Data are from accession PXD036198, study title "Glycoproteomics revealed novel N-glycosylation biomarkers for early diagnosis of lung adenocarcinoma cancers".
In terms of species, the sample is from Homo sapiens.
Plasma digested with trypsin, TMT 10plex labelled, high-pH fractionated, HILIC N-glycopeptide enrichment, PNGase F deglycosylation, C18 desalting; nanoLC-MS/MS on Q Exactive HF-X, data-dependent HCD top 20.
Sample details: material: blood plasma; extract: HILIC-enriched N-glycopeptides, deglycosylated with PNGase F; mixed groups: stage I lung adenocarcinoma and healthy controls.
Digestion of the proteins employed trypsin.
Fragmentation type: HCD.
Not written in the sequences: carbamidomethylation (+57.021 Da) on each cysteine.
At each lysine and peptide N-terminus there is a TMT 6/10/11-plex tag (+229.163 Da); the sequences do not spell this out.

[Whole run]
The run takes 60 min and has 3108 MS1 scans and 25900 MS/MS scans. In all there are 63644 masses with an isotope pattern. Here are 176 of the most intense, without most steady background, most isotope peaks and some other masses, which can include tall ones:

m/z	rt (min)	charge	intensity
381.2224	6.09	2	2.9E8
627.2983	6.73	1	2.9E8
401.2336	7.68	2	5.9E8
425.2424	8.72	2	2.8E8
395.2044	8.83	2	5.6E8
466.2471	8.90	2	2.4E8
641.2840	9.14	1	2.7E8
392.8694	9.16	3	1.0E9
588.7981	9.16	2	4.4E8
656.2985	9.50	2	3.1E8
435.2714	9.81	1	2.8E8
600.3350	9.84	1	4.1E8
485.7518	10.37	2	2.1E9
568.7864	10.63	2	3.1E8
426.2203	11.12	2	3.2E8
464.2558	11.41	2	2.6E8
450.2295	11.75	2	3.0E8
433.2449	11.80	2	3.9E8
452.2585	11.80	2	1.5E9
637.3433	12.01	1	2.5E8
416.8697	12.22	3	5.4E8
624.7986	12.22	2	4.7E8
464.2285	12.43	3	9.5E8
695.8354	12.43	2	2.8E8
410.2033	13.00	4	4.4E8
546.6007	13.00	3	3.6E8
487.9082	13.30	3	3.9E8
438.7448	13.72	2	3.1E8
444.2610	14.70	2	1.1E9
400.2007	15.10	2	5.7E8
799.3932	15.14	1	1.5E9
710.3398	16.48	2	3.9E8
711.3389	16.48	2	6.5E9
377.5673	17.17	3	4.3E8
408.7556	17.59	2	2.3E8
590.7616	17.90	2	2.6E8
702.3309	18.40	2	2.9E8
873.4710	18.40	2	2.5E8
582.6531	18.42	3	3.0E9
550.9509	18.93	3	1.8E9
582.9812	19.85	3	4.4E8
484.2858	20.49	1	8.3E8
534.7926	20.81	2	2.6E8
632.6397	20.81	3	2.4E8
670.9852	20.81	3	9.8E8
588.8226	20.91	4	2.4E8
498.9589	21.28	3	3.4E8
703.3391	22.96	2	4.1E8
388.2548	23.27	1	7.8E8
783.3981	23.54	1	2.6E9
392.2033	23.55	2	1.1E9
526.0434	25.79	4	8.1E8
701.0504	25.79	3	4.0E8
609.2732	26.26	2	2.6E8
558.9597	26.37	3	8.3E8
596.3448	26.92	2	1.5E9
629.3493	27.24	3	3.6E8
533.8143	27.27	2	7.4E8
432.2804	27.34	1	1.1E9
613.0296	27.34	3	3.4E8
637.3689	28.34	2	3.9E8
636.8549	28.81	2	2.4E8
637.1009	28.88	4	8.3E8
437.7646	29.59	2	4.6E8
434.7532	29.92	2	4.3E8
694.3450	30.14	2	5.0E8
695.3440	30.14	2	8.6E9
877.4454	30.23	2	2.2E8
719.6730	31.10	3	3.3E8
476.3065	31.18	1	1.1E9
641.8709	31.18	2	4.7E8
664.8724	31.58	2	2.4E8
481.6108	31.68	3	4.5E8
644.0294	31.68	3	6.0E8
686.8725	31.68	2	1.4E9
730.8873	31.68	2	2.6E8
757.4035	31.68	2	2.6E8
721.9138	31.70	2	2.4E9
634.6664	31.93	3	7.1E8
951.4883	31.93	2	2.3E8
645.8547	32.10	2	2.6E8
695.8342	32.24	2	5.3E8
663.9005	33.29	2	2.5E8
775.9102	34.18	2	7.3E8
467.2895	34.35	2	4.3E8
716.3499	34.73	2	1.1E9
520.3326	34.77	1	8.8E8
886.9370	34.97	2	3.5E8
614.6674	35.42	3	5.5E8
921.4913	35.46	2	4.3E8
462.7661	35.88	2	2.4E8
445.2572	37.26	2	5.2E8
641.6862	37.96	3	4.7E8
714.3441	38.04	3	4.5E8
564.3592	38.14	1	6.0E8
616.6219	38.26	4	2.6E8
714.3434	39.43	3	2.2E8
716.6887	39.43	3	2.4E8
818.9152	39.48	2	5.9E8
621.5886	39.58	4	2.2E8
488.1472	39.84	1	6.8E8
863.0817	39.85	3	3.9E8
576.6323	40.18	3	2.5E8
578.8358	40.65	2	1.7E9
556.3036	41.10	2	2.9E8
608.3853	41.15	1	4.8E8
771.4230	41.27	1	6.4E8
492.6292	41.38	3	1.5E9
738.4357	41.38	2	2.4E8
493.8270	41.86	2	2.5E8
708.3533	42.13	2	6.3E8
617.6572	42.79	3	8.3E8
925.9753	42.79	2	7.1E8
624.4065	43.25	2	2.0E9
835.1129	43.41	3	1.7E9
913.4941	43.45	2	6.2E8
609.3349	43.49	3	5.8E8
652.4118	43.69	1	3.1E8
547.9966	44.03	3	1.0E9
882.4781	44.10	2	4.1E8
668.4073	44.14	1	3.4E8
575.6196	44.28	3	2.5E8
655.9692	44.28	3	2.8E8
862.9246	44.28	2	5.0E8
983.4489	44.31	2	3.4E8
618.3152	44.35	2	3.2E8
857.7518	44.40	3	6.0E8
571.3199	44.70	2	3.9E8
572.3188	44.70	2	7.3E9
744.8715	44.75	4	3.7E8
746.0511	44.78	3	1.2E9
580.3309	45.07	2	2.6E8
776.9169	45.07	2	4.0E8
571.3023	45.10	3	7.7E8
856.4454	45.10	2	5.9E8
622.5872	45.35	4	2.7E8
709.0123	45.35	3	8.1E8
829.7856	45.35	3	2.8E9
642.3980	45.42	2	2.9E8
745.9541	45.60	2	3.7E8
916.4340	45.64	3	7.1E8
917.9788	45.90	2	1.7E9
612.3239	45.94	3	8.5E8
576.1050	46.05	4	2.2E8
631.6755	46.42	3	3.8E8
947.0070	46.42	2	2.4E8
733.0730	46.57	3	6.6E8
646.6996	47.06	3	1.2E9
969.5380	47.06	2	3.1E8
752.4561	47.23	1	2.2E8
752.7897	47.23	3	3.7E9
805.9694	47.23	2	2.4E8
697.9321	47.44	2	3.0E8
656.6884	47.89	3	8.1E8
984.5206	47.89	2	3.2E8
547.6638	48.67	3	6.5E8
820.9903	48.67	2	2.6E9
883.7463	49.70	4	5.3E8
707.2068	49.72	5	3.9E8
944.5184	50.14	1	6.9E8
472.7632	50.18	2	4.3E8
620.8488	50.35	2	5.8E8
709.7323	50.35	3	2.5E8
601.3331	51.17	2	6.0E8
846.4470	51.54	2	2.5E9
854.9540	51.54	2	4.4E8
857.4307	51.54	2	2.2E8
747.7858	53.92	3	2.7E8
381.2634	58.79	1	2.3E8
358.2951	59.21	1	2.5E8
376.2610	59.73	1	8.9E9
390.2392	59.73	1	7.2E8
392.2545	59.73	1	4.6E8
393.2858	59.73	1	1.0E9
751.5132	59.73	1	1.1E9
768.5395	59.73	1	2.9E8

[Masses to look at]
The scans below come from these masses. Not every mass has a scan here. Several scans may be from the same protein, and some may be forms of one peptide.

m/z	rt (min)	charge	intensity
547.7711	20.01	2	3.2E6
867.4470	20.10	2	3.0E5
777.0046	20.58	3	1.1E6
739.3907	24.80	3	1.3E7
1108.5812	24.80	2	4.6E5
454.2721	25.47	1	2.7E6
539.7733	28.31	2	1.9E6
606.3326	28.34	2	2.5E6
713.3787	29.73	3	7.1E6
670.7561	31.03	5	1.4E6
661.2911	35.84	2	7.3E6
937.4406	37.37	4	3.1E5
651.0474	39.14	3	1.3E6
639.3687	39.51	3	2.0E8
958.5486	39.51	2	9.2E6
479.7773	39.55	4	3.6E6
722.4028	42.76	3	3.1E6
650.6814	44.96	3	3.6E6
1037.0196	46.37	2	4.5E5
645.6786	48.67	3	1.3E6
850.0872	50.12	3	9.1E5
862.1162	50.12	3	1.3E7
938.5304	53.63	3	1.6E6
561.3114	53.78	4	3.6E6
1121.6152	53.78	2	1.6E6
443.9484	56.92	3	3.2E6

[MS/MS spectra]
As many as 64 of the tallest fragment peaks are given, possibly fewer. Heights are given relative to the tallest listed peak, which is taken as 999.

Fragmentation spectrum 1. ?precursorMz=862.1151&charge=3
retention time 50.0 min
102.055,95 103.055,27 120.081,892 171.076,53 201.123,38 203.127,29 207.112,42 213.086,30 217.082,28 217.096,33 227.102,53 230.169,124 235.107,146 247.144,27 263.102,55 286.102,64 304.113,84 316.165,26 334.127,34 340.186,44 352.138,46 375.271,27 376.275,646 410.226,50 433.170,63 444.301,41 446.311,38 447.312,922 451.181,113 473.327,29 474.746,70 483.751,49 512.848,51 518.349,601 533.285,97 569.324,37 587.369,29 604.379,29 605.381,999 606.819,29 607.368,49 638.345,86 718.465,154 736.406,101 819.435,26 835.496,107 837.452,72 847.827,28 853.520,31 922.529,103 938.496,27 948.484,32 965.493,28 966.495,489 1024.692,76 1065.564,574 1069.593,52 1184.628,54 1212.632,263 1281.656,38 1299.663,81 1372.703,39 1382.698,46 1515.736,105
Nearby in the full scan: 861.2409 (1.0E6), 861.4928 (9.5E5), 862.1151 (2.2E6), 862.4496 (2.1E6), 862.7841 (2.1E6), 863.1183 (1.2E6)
Proposed sequence: TLYETEVFSTDFSNISAAK isolated at M+3 [tentative, 50%] or TLYETEVFSTDFSN[+0.9840]ISAAK isolated at M+2 [tentative, 50%]
The extra dalton could be deamidation or an isotope peak.
Peak annotations, taking the likeliest candidate:
102.055  immonium E
120.081  immonium F
201.123  IS internal
207.112  FS-CO internal
217.082  TD internal
217.096  FS-H2O internal
230.169  tag ion
235.107  FS internal
247.144  VF internal
263.102  DF internal
286.102  STD-H2O internal
304.113  STD internal
376.275  y1
444.301  b2
447.312  y2
451.181  FSTD internal
518.349  y3
587.369  y4-H2O
605.381  y4
607.368  b3
718.465  y5
736.406  b4
837.452  b5
938.496  a6
948.484  b6-H2O
966.495  b6
1065.564  b7
1212.632  b8
1281.656  b9-H2O
1299.663  b9
1382.698  b10-H2O
1515.736  b11

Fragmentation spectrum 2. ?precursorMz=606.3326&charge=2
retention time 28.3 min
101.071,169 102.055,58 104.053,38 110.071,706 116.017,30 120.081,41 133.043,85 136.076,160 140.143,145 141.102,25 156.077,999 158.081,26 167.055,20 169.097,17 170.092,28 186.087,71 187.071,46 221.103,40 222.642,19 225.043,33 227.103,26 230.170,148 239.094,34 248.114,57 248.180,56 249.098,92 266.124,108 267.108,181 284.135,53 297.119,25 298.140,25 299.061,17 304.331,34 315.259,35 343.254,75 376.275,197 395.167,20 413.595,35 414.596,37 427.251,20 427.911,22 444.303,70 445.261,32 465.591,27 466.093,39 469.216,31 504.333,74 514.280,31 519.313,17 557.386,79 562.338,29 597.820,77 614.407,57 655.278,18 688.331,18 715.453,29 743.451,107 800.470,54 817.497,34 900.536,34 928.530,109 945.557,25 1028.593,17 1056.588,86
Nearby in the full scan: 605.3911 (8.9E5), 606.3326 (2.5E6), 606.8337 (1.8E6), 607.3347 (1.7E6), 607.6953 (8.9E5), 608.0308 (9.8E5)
Proposed sequence: LTIGEGQQH [confident, 99%]
Peak annotations:
101.071  immonium Q
102.055  immonium E
110.071  immonium H
156.077  y1
186.087  GQ internal
187.071  GE internal
230.170  tag ion
266.124  y2-H2O
267.108  y2-NH3
284.135  y2
315.259  a1
343.254  b1
395.167  y3-NH3
444.303  b2
469.216  y4
557.386  b3
597.820  precursor-NH3++
614.407  b4
655.278  y6
715.453  a5
743.451  b5
800.470  b6
900.536  a7
928.530  b7
1028.593  a8
1056.588  b8

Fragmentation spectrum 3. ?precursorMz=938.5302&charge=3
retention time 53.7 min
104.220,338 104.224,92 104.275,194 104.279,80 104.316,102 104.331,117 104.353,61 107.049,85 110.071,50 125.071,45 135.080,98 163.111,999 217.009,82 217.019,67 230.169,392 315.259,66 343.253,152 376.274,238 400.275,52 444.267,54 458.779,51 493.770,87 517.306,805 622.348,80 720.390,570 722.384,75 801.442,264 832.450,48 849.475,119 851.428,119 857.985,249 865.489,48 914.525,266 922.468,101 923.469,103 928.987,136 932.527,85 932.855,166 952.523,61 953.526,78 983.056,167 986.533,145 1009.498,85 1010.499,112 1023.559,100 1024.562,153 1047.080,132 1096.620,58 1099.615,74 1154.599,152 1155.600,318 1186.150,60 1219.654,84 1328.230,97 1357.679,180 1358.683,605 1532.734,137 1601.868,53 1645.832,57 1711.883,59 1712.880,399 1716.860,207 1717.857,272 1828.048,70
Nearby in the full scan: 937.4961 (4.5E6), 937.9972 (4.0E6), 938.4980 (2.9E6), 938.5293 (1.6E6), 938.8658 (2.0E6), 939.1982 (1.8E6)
Proposed sequence: VDKDLQSLEDILHQVENK isolated at M+3 [tentative, 60%] or VDKDLQSLEDILHQVEN[+0.9840]K isolated at M+2 [doubtful, 15%]
The extra dalton could be deamidation or an isotope peak.
Peak annotations, taking the likeliest candidate:
110.071  immonium H
230.169  tag ion
376.274  y1
444.267  b2
458.779  b4++
801.442  b10++
849.475  b11-NH3++
857.985  b11++
914.525  b12++
983.056  b13++
1047.080  b14++
1096.620  y7
1601.868  b10
1828.048  b12

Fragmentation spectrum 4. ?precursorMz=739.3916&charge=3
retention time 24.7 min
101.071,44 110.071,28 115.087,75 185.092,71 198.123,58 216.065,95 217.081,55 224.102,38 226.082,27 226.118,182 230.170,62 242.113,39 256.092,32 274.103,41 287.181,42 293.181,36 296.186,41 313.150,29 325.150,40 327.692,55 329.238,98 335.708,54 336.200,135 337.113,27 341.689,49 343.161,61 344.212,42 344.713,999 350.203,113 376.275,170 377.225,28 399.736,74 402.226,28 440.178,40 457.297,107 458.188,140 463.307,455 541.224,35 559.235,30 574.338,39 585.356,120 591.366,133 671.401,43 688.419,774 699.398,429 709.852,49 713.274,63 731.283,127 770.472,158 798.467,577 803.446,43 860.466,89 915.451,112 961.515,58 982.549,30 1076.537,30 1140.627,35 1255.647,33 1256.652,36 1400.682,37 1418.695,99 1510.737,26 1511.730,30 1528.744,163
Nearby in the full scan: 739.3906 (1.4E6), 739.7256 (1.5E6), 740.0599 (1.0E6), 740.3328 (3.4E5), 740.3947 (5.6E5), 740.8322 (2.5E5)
Proposed sequence: VQQNVPSGTDTGDPQSK [confident, 99%]
Peak annotations:
101.071  immonium Q
185.092  PS internal
198.123  PQ-CO internal
217.081  TD internal
224.102  PSG-H2O internal
226.118  PQ internal
230.170  tag ion
242.113  PSG internal
256.092  GTD-H2O internal
274.103  GTD internal
287.181  y3-H2O++
296.186  y3++
313.150  PQS internal
329.238  b1
335.708  y4-H2O++
336.200  y4-NH3++
343.161  PSGT internal
344.713  y4++
376.275  y1
402.226  y5++
457.297  b2
458.188  PSGTD internal
463.307  y2
559.235  PSGTDT internal
574.338  y3-NH3
585.356  b3
591.366  y3
671.401  a4
688.419  y4
699.398  b4
709.852  y12++
770.472  a5
798.467  b5
803.446  y5
860.466  y6
961.515  y7
982.549  b7
1076.537  y8
1140.627  b9
1255.647  b10
1256.652  b10 13C
1400.682  y12-H2O
1418.695  y12
1510.737  b13-H2O
1511.730  b13-NH3
1528.744  b13

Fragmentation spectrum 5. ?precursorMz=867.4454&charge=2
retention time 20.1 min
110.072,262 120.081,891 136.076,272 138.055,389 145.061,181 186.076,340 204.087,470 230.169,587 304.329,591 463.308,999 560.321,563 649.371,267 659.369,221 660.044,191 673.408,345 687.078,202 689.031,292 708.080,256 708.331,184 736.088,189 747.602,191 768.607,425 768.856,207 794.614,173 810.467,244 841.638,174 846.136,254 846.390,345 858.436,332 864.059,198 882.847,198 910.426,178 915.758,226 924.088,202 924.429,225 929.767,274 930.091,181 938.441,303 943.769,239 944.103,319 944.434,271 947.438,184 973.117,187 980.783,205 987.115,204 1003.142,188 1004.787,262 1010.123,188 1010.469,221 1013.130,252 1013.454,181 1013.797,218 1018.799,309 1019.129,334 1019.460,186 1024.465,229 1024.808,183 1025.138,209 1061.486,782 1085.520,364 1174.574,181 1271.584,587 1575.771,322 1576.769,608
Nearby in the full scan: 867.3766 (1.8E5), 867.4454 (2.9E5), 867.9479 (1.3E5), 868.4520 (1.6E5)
Proposed sequence: GSSVIHCDADSK [fairly confident, 90%]
Peak annotations:
110.072  immonium H
230.169  tag ion
463.308  y2
560.321  b4
649.371  y4
673.408  b5
810.467  b6
858.436  precursor-H2O++
924.429  y6
1061.486  y7
1085.520  b8
1174.574  y8
1271.584  b10

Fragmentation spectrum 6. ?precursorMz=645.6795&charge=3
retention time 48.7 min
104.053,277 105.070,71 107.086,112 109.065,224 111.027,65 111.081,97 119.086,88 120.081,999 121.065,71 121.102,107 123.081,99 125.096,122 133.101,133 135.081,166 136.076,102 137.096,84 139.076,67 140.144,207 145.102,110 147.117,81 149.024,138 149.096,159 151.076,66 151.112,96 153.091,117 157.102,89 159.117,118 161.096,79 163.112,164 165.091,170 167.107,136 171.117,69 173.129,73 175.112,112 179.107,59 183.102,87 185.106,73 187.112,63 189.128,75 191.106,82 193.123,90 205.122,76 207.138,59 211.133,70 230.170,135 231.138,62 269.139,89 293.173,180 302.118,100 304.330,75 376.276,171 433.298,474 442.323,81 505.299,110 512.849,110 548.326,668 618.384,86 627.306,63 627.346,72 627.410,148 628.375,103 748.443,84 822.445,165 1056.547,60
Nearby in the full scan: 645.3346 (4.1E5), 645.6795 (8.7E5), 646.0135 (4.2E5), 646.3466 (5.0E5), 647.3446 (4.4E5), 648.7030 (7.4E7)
Proposed sequence: GAFISN[+0.9840]FSMTVDGK isolated at M+2 [tentative, 40%] or GAFISNFSMTVDGK isolated at M+3 [doubtful, 35%]
The extra dalton could be deamidation or an isotope peak.
Peak annotations, taking the likeliest candidate:
104.053  immonium M
120.081  immonium F
230.170  tag ion
376.276  y1
433.298  y2
505.299  b3
548.326  y3
618.384  b4
748.443  y5

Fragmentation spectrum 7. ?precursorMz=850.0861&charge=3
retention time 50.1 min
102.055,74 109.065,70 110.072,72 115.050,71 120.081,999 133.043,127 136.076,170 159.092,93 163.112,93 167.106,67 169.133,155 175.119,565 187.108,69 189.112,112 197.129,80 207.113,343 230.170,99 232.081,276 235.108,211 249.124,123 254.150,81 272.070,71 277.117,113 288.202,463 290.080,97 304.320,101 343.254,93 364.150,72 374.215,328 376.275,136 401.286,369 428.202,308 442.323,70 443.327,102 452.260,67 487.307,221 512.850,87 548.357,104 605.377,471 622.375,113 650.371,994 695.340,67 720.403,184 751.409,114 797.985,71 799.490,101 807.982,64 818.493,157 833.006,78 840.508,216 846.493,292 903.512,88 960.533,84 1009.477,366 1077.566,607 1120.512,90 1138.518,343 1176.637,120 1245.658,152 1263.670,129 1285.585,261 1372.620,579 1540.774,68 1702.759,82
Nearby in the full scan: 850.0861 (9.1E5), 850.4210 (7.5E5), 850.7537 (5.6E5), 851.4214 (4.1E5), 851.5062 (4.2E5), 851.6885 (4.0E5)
Proposed sequence: LGSYPVGGNVSFECEDGFILR isolated at M+3 [tentative, 55%] or LGSYPVGGN[+0.9840]VSFECEDGFILR isolated at M+2 [tentative, 40%]
The extra dalton could be deamidation or an isotope peak.
Peak annotations, taking the likeliest candidate:
102.055  immonium E
115.050  GG internal
120.081  immonium F
133.043  immonium C(cam)
136.076  immonium Y
169.133  PV-CO internal
175.119  y1
187.108  VS internal
197.129  PV internal
207.113  SF-CO internal
230.170  tag ion
235.108  SF internal
249.124  FE-CO internal
254.150  PVG internal
272.070  EC-H2O internal
277.117  FE internal
288.202  y2
290.080  EC internal
343.254  b1
364.150  SFE internal
401.286  y3
487.307  b3
548.357  y4
605.377  y5
622.375  a4
650.371  b4
720.403  y6
818.493  a6
846.493  b6
903.512  b7
960.533  b8
1009.477  y8
1120.512  y9-H2O
1138.518  y9
1285.585  y10
1372.620  y11

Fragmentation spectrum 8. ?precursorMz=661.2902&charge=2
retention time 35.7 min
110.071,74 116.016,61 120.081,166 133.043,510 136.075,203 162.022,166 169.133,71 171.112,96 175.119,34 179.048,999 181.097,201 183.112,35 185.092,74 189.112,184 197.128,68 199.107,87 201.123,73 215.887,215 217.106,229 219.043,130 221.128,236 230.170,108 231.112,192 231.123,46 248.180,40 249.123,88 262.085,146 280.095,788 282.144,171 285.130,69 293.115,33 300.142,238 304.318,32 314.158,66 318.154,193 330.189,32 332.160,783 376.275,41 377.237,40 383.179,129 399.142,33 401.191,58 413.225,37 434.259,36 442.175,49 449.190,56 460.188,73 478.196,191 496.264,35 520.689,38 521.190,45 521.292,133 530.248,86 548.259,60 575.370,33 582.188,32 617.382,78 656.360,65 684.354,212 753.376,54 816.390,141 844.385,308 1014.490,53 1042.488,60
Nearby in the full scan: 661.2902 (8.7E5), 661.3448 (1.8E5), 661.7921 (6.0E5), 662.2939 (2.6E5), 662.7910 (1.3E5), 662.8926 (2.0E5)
Proposed sequence: FGSYCPTTC [confident, 99%]
Peak annotations:
120.081  immonium F
133.043  immonium C(cam)
136.075  immonium Y
179.048  y1
230.170  tag ion
262.085  y2-H2O
280.095  y2
377.237  b1
434.259  b2
460.188  y4-H2O
478.196  y4
521.292  b3
656.360  a4
684.354  b4
816.390  a5
844.385  b5
1014.490  a7
1042.488  b7

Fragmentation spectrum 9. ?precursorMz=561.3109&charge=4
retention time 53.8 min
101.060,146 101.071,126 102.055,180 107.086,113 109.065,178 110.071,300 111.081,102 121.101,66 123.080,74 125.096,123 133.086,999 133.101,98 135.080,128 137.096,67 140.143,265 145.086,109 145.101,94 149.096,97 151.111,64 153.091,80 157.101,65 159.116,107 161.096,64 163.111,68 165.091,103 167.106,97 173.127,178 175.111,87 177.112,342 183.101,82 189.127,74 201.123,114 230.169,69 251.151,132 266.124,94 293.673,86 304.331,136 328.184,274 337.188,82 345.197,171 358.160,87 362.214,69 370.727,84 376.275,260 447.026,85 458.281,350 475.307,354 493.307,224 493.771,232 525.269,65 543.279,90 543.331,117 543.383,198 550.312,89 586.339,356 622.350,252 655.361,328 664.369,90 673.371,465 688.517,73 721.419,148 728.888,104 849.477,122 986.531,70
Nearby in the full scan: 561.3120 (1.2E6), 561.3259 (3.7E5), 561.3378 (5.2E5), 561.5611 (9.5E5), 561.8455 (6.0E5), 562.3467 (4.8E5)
Proposed sequence: DLQSLEDILHQVEN[+0.9840]K isolated at M+2 [doubtful, 30%] or DLQSLEDILHQVENK isolated at M+3 [doubtful, 25%] or DLQSLEDILHQ[+0.9840]VENK isolated at M+2 [doubtful, 10%]
The extra dalton could be deamidation or an isotope peak.
Peak annotations, taking the likeliest candidate:
101.071  immonium Q
102.055  immonium E
110.071  immonium H
230.169  tag ion
345.197  b1
358.160  LED internal
376.275  y1
458.281  b2
586.339  b3
655.361  b4-H2O
673.371  b4

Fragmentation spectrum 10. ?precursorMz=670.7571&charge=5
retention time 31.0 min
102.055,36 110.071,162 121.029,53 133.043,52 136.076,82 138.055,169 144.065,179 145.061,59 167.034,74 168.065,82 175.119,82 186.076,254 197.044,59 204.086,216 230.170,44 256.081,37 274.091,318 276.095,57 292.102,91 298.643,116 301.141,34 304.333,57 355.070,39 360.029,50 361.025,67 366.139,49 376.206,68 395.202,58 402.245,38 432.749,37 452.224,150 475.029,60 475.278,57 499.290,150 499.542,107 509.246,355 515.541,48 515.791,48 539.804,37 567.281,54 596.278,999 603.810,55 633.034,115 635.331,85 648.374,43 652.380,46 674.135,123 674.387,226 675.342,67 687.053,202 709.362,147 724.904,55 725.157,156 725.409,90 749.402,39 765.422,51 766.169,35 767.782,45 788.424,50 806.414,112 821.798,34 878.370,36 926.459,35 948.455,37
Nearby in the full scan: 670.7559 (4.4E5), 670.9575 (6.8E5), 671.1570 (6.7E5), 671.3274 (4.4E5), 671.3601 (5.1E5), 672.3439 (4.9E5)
Proposed sequence: unidentified

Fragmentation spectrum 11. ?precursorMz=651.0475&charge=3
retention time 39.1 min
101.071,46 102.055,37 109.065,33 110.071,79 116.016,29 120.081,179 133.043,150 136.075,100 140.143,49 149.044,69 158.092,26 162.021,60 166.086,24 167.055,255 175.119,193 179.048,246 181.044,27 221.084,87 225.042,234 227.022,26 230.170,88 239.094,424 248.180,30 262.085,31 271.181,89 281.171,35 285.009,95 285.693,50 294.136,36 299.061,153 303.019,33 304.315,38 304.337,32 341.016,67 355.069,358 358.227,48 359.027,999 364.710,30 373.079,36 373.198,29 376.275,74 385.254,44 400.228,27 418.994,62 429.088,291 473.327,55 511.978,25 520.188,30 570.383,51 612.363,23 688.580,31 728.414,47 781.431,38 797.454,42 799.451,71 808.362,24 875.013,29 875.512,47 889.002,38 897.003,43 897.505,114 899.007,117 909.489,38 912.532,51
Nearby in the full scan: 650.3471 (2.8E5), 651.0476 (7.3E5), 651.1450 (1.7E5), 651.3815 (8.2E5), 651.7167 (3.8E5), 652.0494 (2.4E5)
Proposed sequence: QLQEALLQQERPIR [fairly confident, 90%]
Peak annotations:
101.071  immonium Q
102.055  immonium E
158.092  y1-NH3
175.119  y1
230.170  tag ion
271.181  y4++
358.227  b1
385.254  y3
612.363  y10++
728.414  b4
781.431  b5-H2O
797.454  y13++
799.451  b5
889.002  b13++
909.489  y7-NH3
912.532  b6

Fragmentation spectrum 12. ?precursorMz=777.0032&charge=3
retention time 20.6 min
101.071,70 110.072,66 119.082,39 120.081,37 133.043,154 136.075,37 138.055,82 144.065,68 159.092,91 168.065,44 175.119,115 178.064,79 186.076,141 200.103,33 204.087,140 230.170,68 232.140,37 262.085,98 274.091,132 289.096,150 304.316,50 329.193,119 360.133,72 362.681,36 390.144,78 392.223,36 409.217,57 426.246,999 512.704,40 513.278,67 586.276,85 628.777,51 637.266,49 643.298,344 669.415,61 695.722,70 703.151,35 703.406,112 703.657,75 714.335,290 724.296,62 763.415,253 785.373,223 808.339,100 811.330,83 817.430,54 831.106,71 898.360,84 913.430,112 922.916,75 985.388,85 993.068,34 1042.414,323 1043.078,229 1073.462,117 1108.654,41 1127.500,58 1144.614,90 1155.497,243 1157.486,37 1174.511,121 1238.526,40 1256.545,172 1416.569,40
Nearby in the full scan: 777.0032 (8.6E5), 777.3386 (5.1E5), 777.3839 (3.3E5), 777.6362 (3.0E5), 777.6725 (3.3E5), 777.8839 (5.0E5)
Proposed sequence: CSCSSSSGLTCQAAGCPPGR [confident, 99%]
Peak annotations:
101.071  immonium Q
133.043  immonium C(cam)
175.119  y1
200.103  QA internal
230.170  tag ion
232.140  y2
262.085  TC internal
289.096  CQ internal
329.193  y3
360.133  CQA internal
390.144  TCQ internal
409.217  y4-NH3
426.246  y4
586.276  y5
637.266  b3
643.298  y6
714.335  y7
724.296  b4
785.373  y8
811.330  b5
898.360  b6
913.430  y9
985.388  b7
1042.414  b8
1073.462  y10
1127.500  a9
1155.497  b9
1157.486  y11-NH3
1174.511  y11
1238.526  b10-H2O
1256.545  b10
1416.569  b11

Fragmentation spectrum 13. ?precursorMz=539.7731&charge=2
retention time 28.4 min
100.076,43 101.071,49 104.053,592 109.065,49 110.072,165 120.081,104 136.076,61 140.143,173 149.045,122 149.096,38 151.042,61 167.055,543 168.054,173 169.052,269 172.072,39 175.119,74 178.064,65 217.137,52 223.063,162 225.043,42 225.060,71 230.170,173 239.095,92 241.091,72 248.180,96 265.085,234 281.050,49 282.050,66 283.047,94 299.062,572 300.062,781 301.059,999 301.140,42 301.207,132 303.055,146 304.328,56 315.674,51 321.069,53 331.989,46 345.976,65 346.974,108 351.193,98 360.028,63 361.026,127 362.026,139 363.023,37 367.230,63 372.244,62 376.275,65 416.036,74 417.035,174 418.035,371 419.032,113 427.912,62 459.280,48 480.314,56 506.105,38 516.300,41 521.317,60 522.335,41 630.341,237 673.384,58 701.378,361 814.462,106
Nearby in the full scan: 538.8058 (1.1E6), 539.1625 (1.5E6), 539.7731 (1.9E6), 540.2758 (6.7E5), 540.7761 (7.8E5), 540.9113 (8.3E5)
Proposed sequence: GTAGNALMD [leaning, 70%]
Peak annotations:
104.053  immonium M
230.170  tag ion
265.085  y2
459.280  b3
516.300  b4
630.341  b5
673.384  a6
701.378  b6
814.462  b7

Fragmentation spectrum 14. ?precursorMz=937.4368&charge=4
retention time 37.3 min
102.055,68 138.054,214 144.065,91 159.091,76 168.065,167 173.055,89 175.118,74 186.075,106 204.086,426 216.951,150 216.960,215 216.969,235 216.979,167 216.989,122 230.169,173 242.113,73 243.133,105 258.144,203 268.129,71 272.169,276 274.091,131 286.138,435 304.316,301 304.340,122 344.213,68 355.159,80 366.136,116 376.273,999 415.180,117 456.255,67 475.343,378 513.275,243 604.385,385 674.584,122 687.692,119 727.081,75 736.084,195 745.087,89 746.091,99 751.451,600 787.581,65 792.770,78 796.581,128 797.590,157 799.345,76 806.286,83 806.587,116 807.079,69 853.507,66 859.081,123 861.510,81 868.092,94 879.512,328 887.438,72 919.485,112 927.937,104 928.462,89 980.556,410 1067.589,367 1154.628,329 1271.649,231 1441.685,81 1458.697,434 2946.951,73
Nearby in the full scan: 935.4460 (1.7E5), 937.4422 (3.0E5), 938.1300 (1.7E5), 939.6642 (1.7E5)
Proposed sequence: no reliable match

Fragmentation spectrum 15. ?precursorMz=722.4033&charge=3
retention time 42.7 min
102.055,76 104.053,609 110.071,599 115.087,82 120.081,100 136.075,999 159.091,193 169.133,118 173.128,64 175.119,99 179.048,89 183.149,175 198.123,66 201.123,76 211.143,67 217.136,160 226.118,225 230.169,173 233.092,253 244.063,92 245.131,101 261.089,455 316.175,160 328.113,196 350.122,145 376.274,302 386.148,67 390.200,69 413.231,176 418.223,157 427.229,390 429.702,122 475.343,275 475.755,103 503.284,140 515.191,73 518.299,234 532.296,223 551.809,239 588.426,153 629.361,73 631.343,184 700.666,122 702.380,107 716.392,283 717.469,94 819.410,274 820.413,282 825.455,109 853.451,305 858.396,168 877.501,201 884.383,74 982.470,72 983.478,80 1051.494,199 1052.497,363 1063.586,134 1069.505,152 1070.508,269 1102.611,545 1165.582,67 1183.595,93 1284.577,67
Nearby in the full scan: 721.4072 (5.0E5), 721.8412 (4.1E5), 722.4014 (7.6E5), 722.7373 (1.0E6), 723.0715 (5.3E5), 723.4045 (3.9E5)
Proposed sequence: GVGWSHPLPQCEIVK [confident, 99%]
Peak annotations:
102.055  immonium E
110.071  immonium H
159.091  immonium W
230.169  tag ion
376.274  y1
386.148  PQC internal
418.223  b6-H2O++
427.229  b6++
475.343  y2
475.755  b7++
503.284  y6++
515.191  PQCE internal
532.296  b8++
551.809  y7++
588.426  y3
629.361  b4
716.392  b5
717.469  y4
825.455  a6
853.451  b6
877.501  y5
1063.586  b8
1102.611  y7

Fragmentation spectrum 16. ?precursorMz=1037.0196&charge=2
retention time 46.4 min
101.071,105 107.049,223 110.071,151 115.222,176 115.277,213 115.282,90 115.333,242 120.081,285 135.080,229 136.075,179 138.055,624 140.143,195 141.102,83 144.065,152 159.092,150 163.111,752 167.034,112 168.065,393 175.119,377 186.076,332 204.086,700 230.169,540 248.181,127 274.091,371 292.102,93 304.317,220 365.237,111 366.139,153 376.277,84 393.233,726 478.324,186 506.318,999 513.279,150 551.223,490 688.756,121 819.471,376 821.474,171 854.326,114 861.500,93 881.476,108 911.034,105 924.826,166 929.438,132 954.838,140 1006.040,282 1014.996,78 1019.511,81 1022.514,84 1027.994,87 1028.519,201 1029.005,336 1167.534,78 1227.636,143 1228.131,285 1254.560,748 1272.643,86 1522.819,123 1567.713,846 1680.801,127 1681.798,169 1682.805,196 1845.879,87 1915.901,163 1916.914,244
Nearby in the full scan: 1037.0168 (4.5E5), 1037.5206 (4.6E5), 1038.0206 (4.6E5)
Proposed sequence: YLPVN[+0.9840]SSLLTSDCSER isolated at M+2 [tentative, 55%] or YLPVNSSLLTSDCSER isolated at M+3 [doubtful, 30%]
The extra dalton could be deamidation or an isotope peak.
Peak annotations, taking the likeliest candidate:
136.075  immonium Y
175.119  y1
230.169  tag ion
365.237  a1
393.233  b1
478.324  a2
506.318  b2
551.223  y4
854.326  y7
1167.534  y10
1254.560  y11

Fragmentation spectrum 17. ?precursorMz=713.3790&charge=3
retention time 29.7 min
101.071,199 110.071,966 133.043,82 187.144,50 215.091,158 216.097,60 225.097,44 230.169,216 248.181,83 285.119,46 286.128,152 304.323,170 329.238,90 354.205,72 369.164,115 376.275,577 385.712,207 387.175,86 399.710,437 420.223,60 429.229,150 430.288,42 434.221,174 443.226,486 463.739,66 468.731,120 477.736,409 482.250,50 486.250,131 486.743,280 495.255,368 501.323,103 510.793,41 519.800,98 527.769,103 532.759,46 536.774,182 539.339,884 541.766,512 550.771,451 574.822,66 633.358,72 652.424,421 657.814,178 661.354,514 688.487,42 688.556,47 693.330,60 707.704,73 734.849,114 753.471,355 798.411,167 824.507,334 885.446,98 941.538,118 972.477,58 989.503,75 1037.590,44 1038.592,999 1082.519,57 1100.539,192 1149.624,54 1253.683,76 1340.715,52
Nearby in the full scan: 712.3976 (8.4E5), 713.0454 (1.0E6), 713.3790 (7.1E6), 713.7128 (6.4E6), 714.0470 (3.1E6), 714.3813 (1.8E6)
Proposed sequence: VTACHSSQPNATLYK isolated at M+3 [tentative, 60%] or VTACHSSQPN[+0.9840]ATLYK isolated at M+2 [doubtful, 35%]
The extra dalton could be deamidation or an isotope peak.
Peak annotations, taking the likeliest candidate:
101.071  immonium Q
110.071  immonium H
133.043  immonium C(cam)
216.097  SQ internal
225.097  HS internal
230.169  tag ion
329.238  b1
376.275  y1
399.710  b5++
430.288  b2
434.221  b6-H2O++
443.226  b6++
477.736  b7-H2O++
486.743  b7++
501.323  b3
539.339  y2
541.766  b8-H2O++
550.771  b8++
633.358  a4
652.424  y3
661.354  b4
753.471  y4
798.411  b5
824.507  y5
885.446  b6
972.477  b7
1082.519  b8-H2O
1100.539  b8

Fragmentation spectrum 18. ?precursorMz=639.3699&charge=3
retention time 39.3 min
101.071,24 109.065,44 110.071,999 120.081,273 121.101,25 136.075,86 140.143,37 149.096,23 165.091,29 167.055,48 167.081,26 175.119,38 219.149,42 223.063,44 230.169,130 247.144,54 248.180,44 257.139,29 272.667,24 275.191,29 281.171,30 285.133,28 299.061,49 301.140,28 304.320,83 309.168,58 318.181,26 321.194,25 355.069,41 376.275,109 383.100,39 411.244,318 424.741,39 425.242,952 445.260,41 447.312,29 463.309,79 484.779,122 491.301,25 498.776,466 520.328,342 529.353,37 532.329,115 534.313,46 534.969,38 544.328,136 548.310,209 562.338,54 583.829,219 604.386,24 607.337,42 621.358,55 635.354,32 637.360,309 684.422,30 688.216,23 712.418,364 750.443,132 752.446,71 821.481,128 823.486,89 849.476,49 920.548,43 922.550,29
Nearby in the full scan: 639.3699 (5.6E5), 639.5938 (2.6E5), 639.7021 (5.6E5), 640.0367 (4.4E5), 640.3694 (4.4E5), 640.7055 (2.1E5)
Proposed sequence: QSVPAHFVALN[+0.9840]GSK isolated at M+2 [fairly confident, 90%]
Peak annotations:
101.071  immonium Q
110.071  immonium H
120.081  immonium F
219.149  FV-CO internal
230.169  tag ion
247.144  FV internal
257.139  HF-CO internal
285.133  HF internal
318.181  y4++
376.275  y1
425.242  b6++
445.260  b2
463.309  y2
498.776  b7++
520.328  y3
544.328  b3
548.310  b8++
583.829  b9++
635.354  y4
637.360  y10++
684.422  a5
712.418  b5
821.481  a6
849.476  b6

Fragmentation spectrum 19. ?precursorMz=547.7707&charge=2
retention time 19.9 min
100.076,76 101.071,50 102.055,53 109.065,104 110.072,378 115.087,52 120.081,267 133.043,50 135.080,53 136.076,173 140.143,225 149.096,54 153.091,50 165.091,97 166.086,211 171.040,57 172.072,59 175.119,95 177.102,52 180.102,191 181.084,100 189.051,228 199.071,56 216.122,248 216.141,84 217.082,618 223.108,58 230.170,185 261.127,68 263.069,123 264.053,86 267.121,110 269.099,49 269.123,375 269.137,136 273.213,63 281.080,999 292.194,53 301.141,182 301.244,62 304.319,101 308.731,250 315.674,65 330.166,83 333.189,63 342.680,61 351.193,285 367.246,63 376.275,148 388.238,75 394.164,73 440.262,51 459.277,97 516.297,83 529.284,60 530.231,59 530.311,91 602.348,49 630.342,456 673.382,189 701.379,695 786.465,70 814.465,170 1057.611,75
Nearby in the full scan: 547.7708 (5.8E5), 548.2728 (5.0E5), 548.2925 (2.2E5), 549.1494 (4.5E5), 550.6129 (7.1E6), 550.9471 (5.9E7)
Proposed sequence: GTAGNALM[+15.9949]D [confident, 99%]
Peak annotations:
217.082  y2-CH4SO
230.170  tag ion
263.069  y2-H2O
281.080  y2
330.166  y3-CH4SO
388.238  b2
394.164  y3
459.277  b3
516.297  b4
602.348  a5
630.342  b5
673.382  a6
701.379  b6
786.465  a7
814.465  b7

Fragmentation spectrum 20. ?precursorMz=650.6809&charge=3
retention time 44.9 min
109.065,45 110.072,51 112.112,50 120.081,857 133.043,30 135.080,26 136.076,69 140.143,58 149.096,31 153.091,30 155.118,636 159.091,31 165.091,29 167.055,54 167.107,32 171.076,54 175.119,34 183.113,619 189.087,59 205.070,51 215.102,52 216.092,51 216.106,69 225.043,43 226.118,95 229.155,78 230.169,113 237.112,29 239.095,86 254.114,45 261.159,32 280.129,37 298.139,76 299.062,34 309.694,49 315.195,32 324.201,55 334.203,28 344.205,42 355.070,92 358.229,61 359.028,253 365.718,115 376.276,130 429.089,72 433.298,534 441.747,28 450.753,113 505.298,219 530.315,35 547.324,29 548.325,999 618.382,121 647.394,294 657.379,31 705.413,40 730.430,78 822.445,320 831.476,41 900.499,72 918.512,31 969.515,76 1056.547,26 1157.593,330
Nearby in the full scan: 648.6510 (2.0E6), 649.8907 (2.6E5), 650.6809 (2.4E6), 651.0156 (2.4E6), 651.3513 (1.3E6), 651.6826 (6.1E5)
Proposed sequence: GAFISNFSM[+15.9949]TVDGK isolated at M+2 [fairly confident, 90%] or GAFISN[+0.9840]FSM[+15.9949]TVDGK isolated at M+1 [doubtful, 10%]
The extra dalton could be deamidation or an isotope peak.
Peak annotations, taking the likeliest candidate:
120.081  immonium F
215.102  VD internal
230.169  tag ion
261.159  FI internal
315.195  y4-H2O++
324.201  y4++
358.229  b2
365.718  y5-H2O++
376.276  y1
433.298  y2
505.298  b3
530.315  y3-H2O
548.325  y3
618.382  b4
647.394  y4
705.413  b5
730.430  y5-H2O
831.476  y6-CH4SO
918.512  y7-CH4SO

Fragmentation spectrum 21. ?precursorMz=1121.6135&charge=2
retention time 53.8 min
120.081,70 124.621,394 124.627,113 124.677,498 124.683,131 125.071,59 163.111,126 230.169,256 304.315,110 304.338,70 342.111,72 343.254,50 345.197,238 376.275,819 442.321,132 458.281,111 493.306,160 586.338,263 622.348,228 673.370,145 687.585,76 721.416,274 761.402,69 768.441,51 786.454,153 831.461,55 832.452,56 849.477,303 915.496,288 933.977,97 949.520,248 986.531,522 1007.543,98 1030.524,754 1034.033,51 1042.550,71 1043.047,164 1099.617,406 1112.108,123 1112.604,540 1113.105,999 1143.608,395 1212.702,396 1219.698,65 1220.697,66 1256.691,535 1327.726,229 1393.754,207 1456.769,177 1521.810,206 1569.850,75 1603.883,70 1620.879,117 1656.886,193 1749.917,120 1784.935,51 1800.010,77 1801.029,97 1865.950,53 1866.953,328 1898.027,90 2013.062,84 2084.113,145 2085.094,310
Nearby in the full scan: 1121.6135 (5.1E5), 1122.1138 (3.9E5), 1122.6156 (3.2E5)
Proposed sequence: DLQSLEDILHQVEN[+0.9840]K isolated at M+2 [tentative, 60%] or DLQSLEDILHQVENK isolated at M+3 [doubtful, 30%]
The extra dalton could be deamidation or an isotope peak.
Peak annotations, taking the likeliest candidate:
230.169  tag ion
345.197  b1
376.275  y1
458.281  b2
586.338  b3
673.370  b4
761.402  b11++
768.441  b5-H2O
786.454  b5
915.496  b6
1030.524  b7
1143.608  b8
1256.691  b9
1393.754  b10
1521.810  b11
1620.879  b12
1749.917  b13

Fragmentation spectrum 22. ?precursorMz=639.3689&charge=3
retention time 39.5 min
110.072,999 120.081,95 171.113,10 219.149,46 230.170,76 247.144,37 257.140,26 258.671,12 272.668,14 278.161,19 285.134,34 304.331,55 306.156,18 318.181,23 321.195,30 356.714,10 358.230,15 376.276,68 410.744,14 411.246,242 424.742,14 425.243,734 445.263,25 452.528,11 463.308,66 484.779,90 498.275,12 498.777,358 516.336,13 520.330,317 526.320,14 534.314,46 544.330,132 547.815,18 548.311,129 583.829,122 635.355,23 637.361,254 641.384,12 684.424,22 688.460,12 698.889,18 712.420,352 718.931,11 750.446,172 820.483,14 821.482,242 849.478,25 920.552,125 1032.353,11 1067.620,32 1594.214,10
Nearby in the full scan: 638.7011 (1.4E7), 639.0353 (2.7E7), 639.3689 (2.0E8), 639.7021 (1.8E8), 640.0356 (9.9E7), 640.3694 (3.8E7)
Proposed sequence: QSVPAHFVALN[+0.9840]GSK isolated at M+2 [fairly confident, 90%]
Peak annotations:
110.072  immonium H
120.081  immonium F
171.113  VA internal
219.149  FV-CO internal
230.170  tag ion
247.144  FV internal
257.140  HF-CO internal
285.134  HF internal
306.156  PAH internal
318.181  y4++
358.230  b1
376.276  y1
425.243  b6++
445.263  b2
463.308  y2
498.777  b7++
516.336  a3
520.330  y3
526.320  b3-H2O
544.330  b3
548.311  b8++
583.829  b9++
635.355  y4
637.361  y10++
641.384  b4
684.424  a5
712.420  b5
821.482  a6
849.478  b6

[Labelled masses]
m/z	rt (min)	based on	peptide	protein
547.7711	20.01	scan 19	GTAGNALM[+15.9949]D	FGB
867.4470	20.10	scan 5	GSSVIHCDADSK	C4BPA
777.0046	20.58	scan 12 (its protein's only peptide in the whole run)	CSCSSSSGLTCQAAGCPPGR	FCGBP (rests on one peptide)
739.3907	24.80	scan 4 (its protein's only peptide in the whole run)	VQQNVPSGTDTGDPQSK	APOL1 (rests on one peptide)
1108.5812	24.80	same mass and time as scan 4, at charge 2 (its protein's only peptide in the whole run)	VQQNVPSGTDTGDPQSK	APOL1 (rests on one peptide)
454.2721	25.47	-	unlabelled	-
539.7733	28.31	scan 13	GTAGNALMD (uncertain)	FGB, if the peptide is right
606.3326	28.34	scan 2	LTIGEGQQH	FGG
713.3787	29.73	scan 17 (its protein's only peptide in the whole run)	VTACHSSQPNATLYK isolated at M+3 (uncertain)	SERPINA7 (rests on one peptide)
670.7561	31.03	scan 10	unlabelled	-
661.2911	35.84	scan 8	FGSYCPTTC	FGG
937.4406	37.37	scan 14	unlabelled	-
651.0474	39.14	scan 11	QLQEALLQQERPIR	FGB
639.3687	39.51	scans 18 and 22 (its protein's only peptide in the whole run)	QSVPAHFVALN[+0.9840]GSK isolated at M+2	C2 (rests on one peptide)
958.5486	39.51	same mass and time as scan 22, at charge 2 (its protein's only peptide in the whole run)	QSVPAHFVALN[+0.9840]GSK isolated at M+2	C2 (rests on one peptide)
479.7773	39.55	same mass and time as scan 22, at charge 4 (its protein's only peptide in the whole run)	QSVPAHFVALN[+0.9840]GSK isolated at M+2	C2 (rests on one peptide)
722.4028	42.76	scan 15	GVGWSHPLPQCEIVK	C4BPA
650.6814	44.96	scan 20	GAFISNFSM[+15.9949]TVDGK isolated at M+2	ITIH2
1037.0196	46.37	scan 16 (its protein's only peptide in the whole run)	YLPVN[+0.9840]SSLLTSDCSER isolated at M+2 (uncertain)	FCGBP (rests on one peptide)
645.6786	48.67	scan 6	GAFISN[+0.9840]FSMTVDGK isolated at M+2 (only a guess)	ITIH2, if the peptide is right
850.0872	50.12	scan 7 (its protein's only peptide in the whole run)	LGSYPVGGNVSFECEDGFILR isolated at M+3 (uncertain)	C2 (rests on one peptide)
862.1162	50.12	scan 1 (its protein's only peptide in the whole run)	TLYETEVFSTDFSNISAAK isolated at M+3 (uncertain)	SERPINA7 (rests on one peptide)
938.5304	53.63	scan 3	VDKDLQSLEDILHQVENK isolated at M+3 (uncertain)	FGG, if the peptide is right
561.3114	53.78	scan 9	DLQSLEDILHQVEN[+0.9840]K isolated at M+2 (only a guess)	FGG, if the peptide is right
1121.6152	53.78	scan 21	DLQSLEDILHQVEN[+0.9840]K isolated at M+2 (uncertain)	FGG
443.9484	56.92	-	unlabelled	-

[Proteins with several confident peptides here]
- Scans 1 and 17: 2 peptides of Thyroxine-binding globulin (SERPINA7, P05543). These scans cover residues 27-41 and 152-170 of its 415 residues.
- Scans 2, 8 and 21: 3 peptides of Fibrinogen gamma chain (FGG, P02679). These scans cover residues 41-49, 65-79 and 418-426 of its 453 residues. Scans 3 and 9 may belong here too.
- Scans 5 and 15: 2 peptides of C4b-binding protein alpha chain (C4BPA, P04003). These scans cover residues 160-174 and 275-286 of its 597 residues.
- Scans 7, 18 and 22: 2 peptides of Complement C2 (C2, P06681). These scans cover residues 104-124 and 611-624 of its 752 residues.
- Scans 11 and 19: 2 peptides of Fibrinogen beta chain (FGB, P02675). These scans cover residues 111-124 and 377-385 of its 491 residues. Scan 13 may belong here too.
- Scans 12 and 16: 2 peptides of IgGFc-binding protein (FCGBP, Q9Y6R7). These scans cover residues 5182-5217 of its 5405 residues.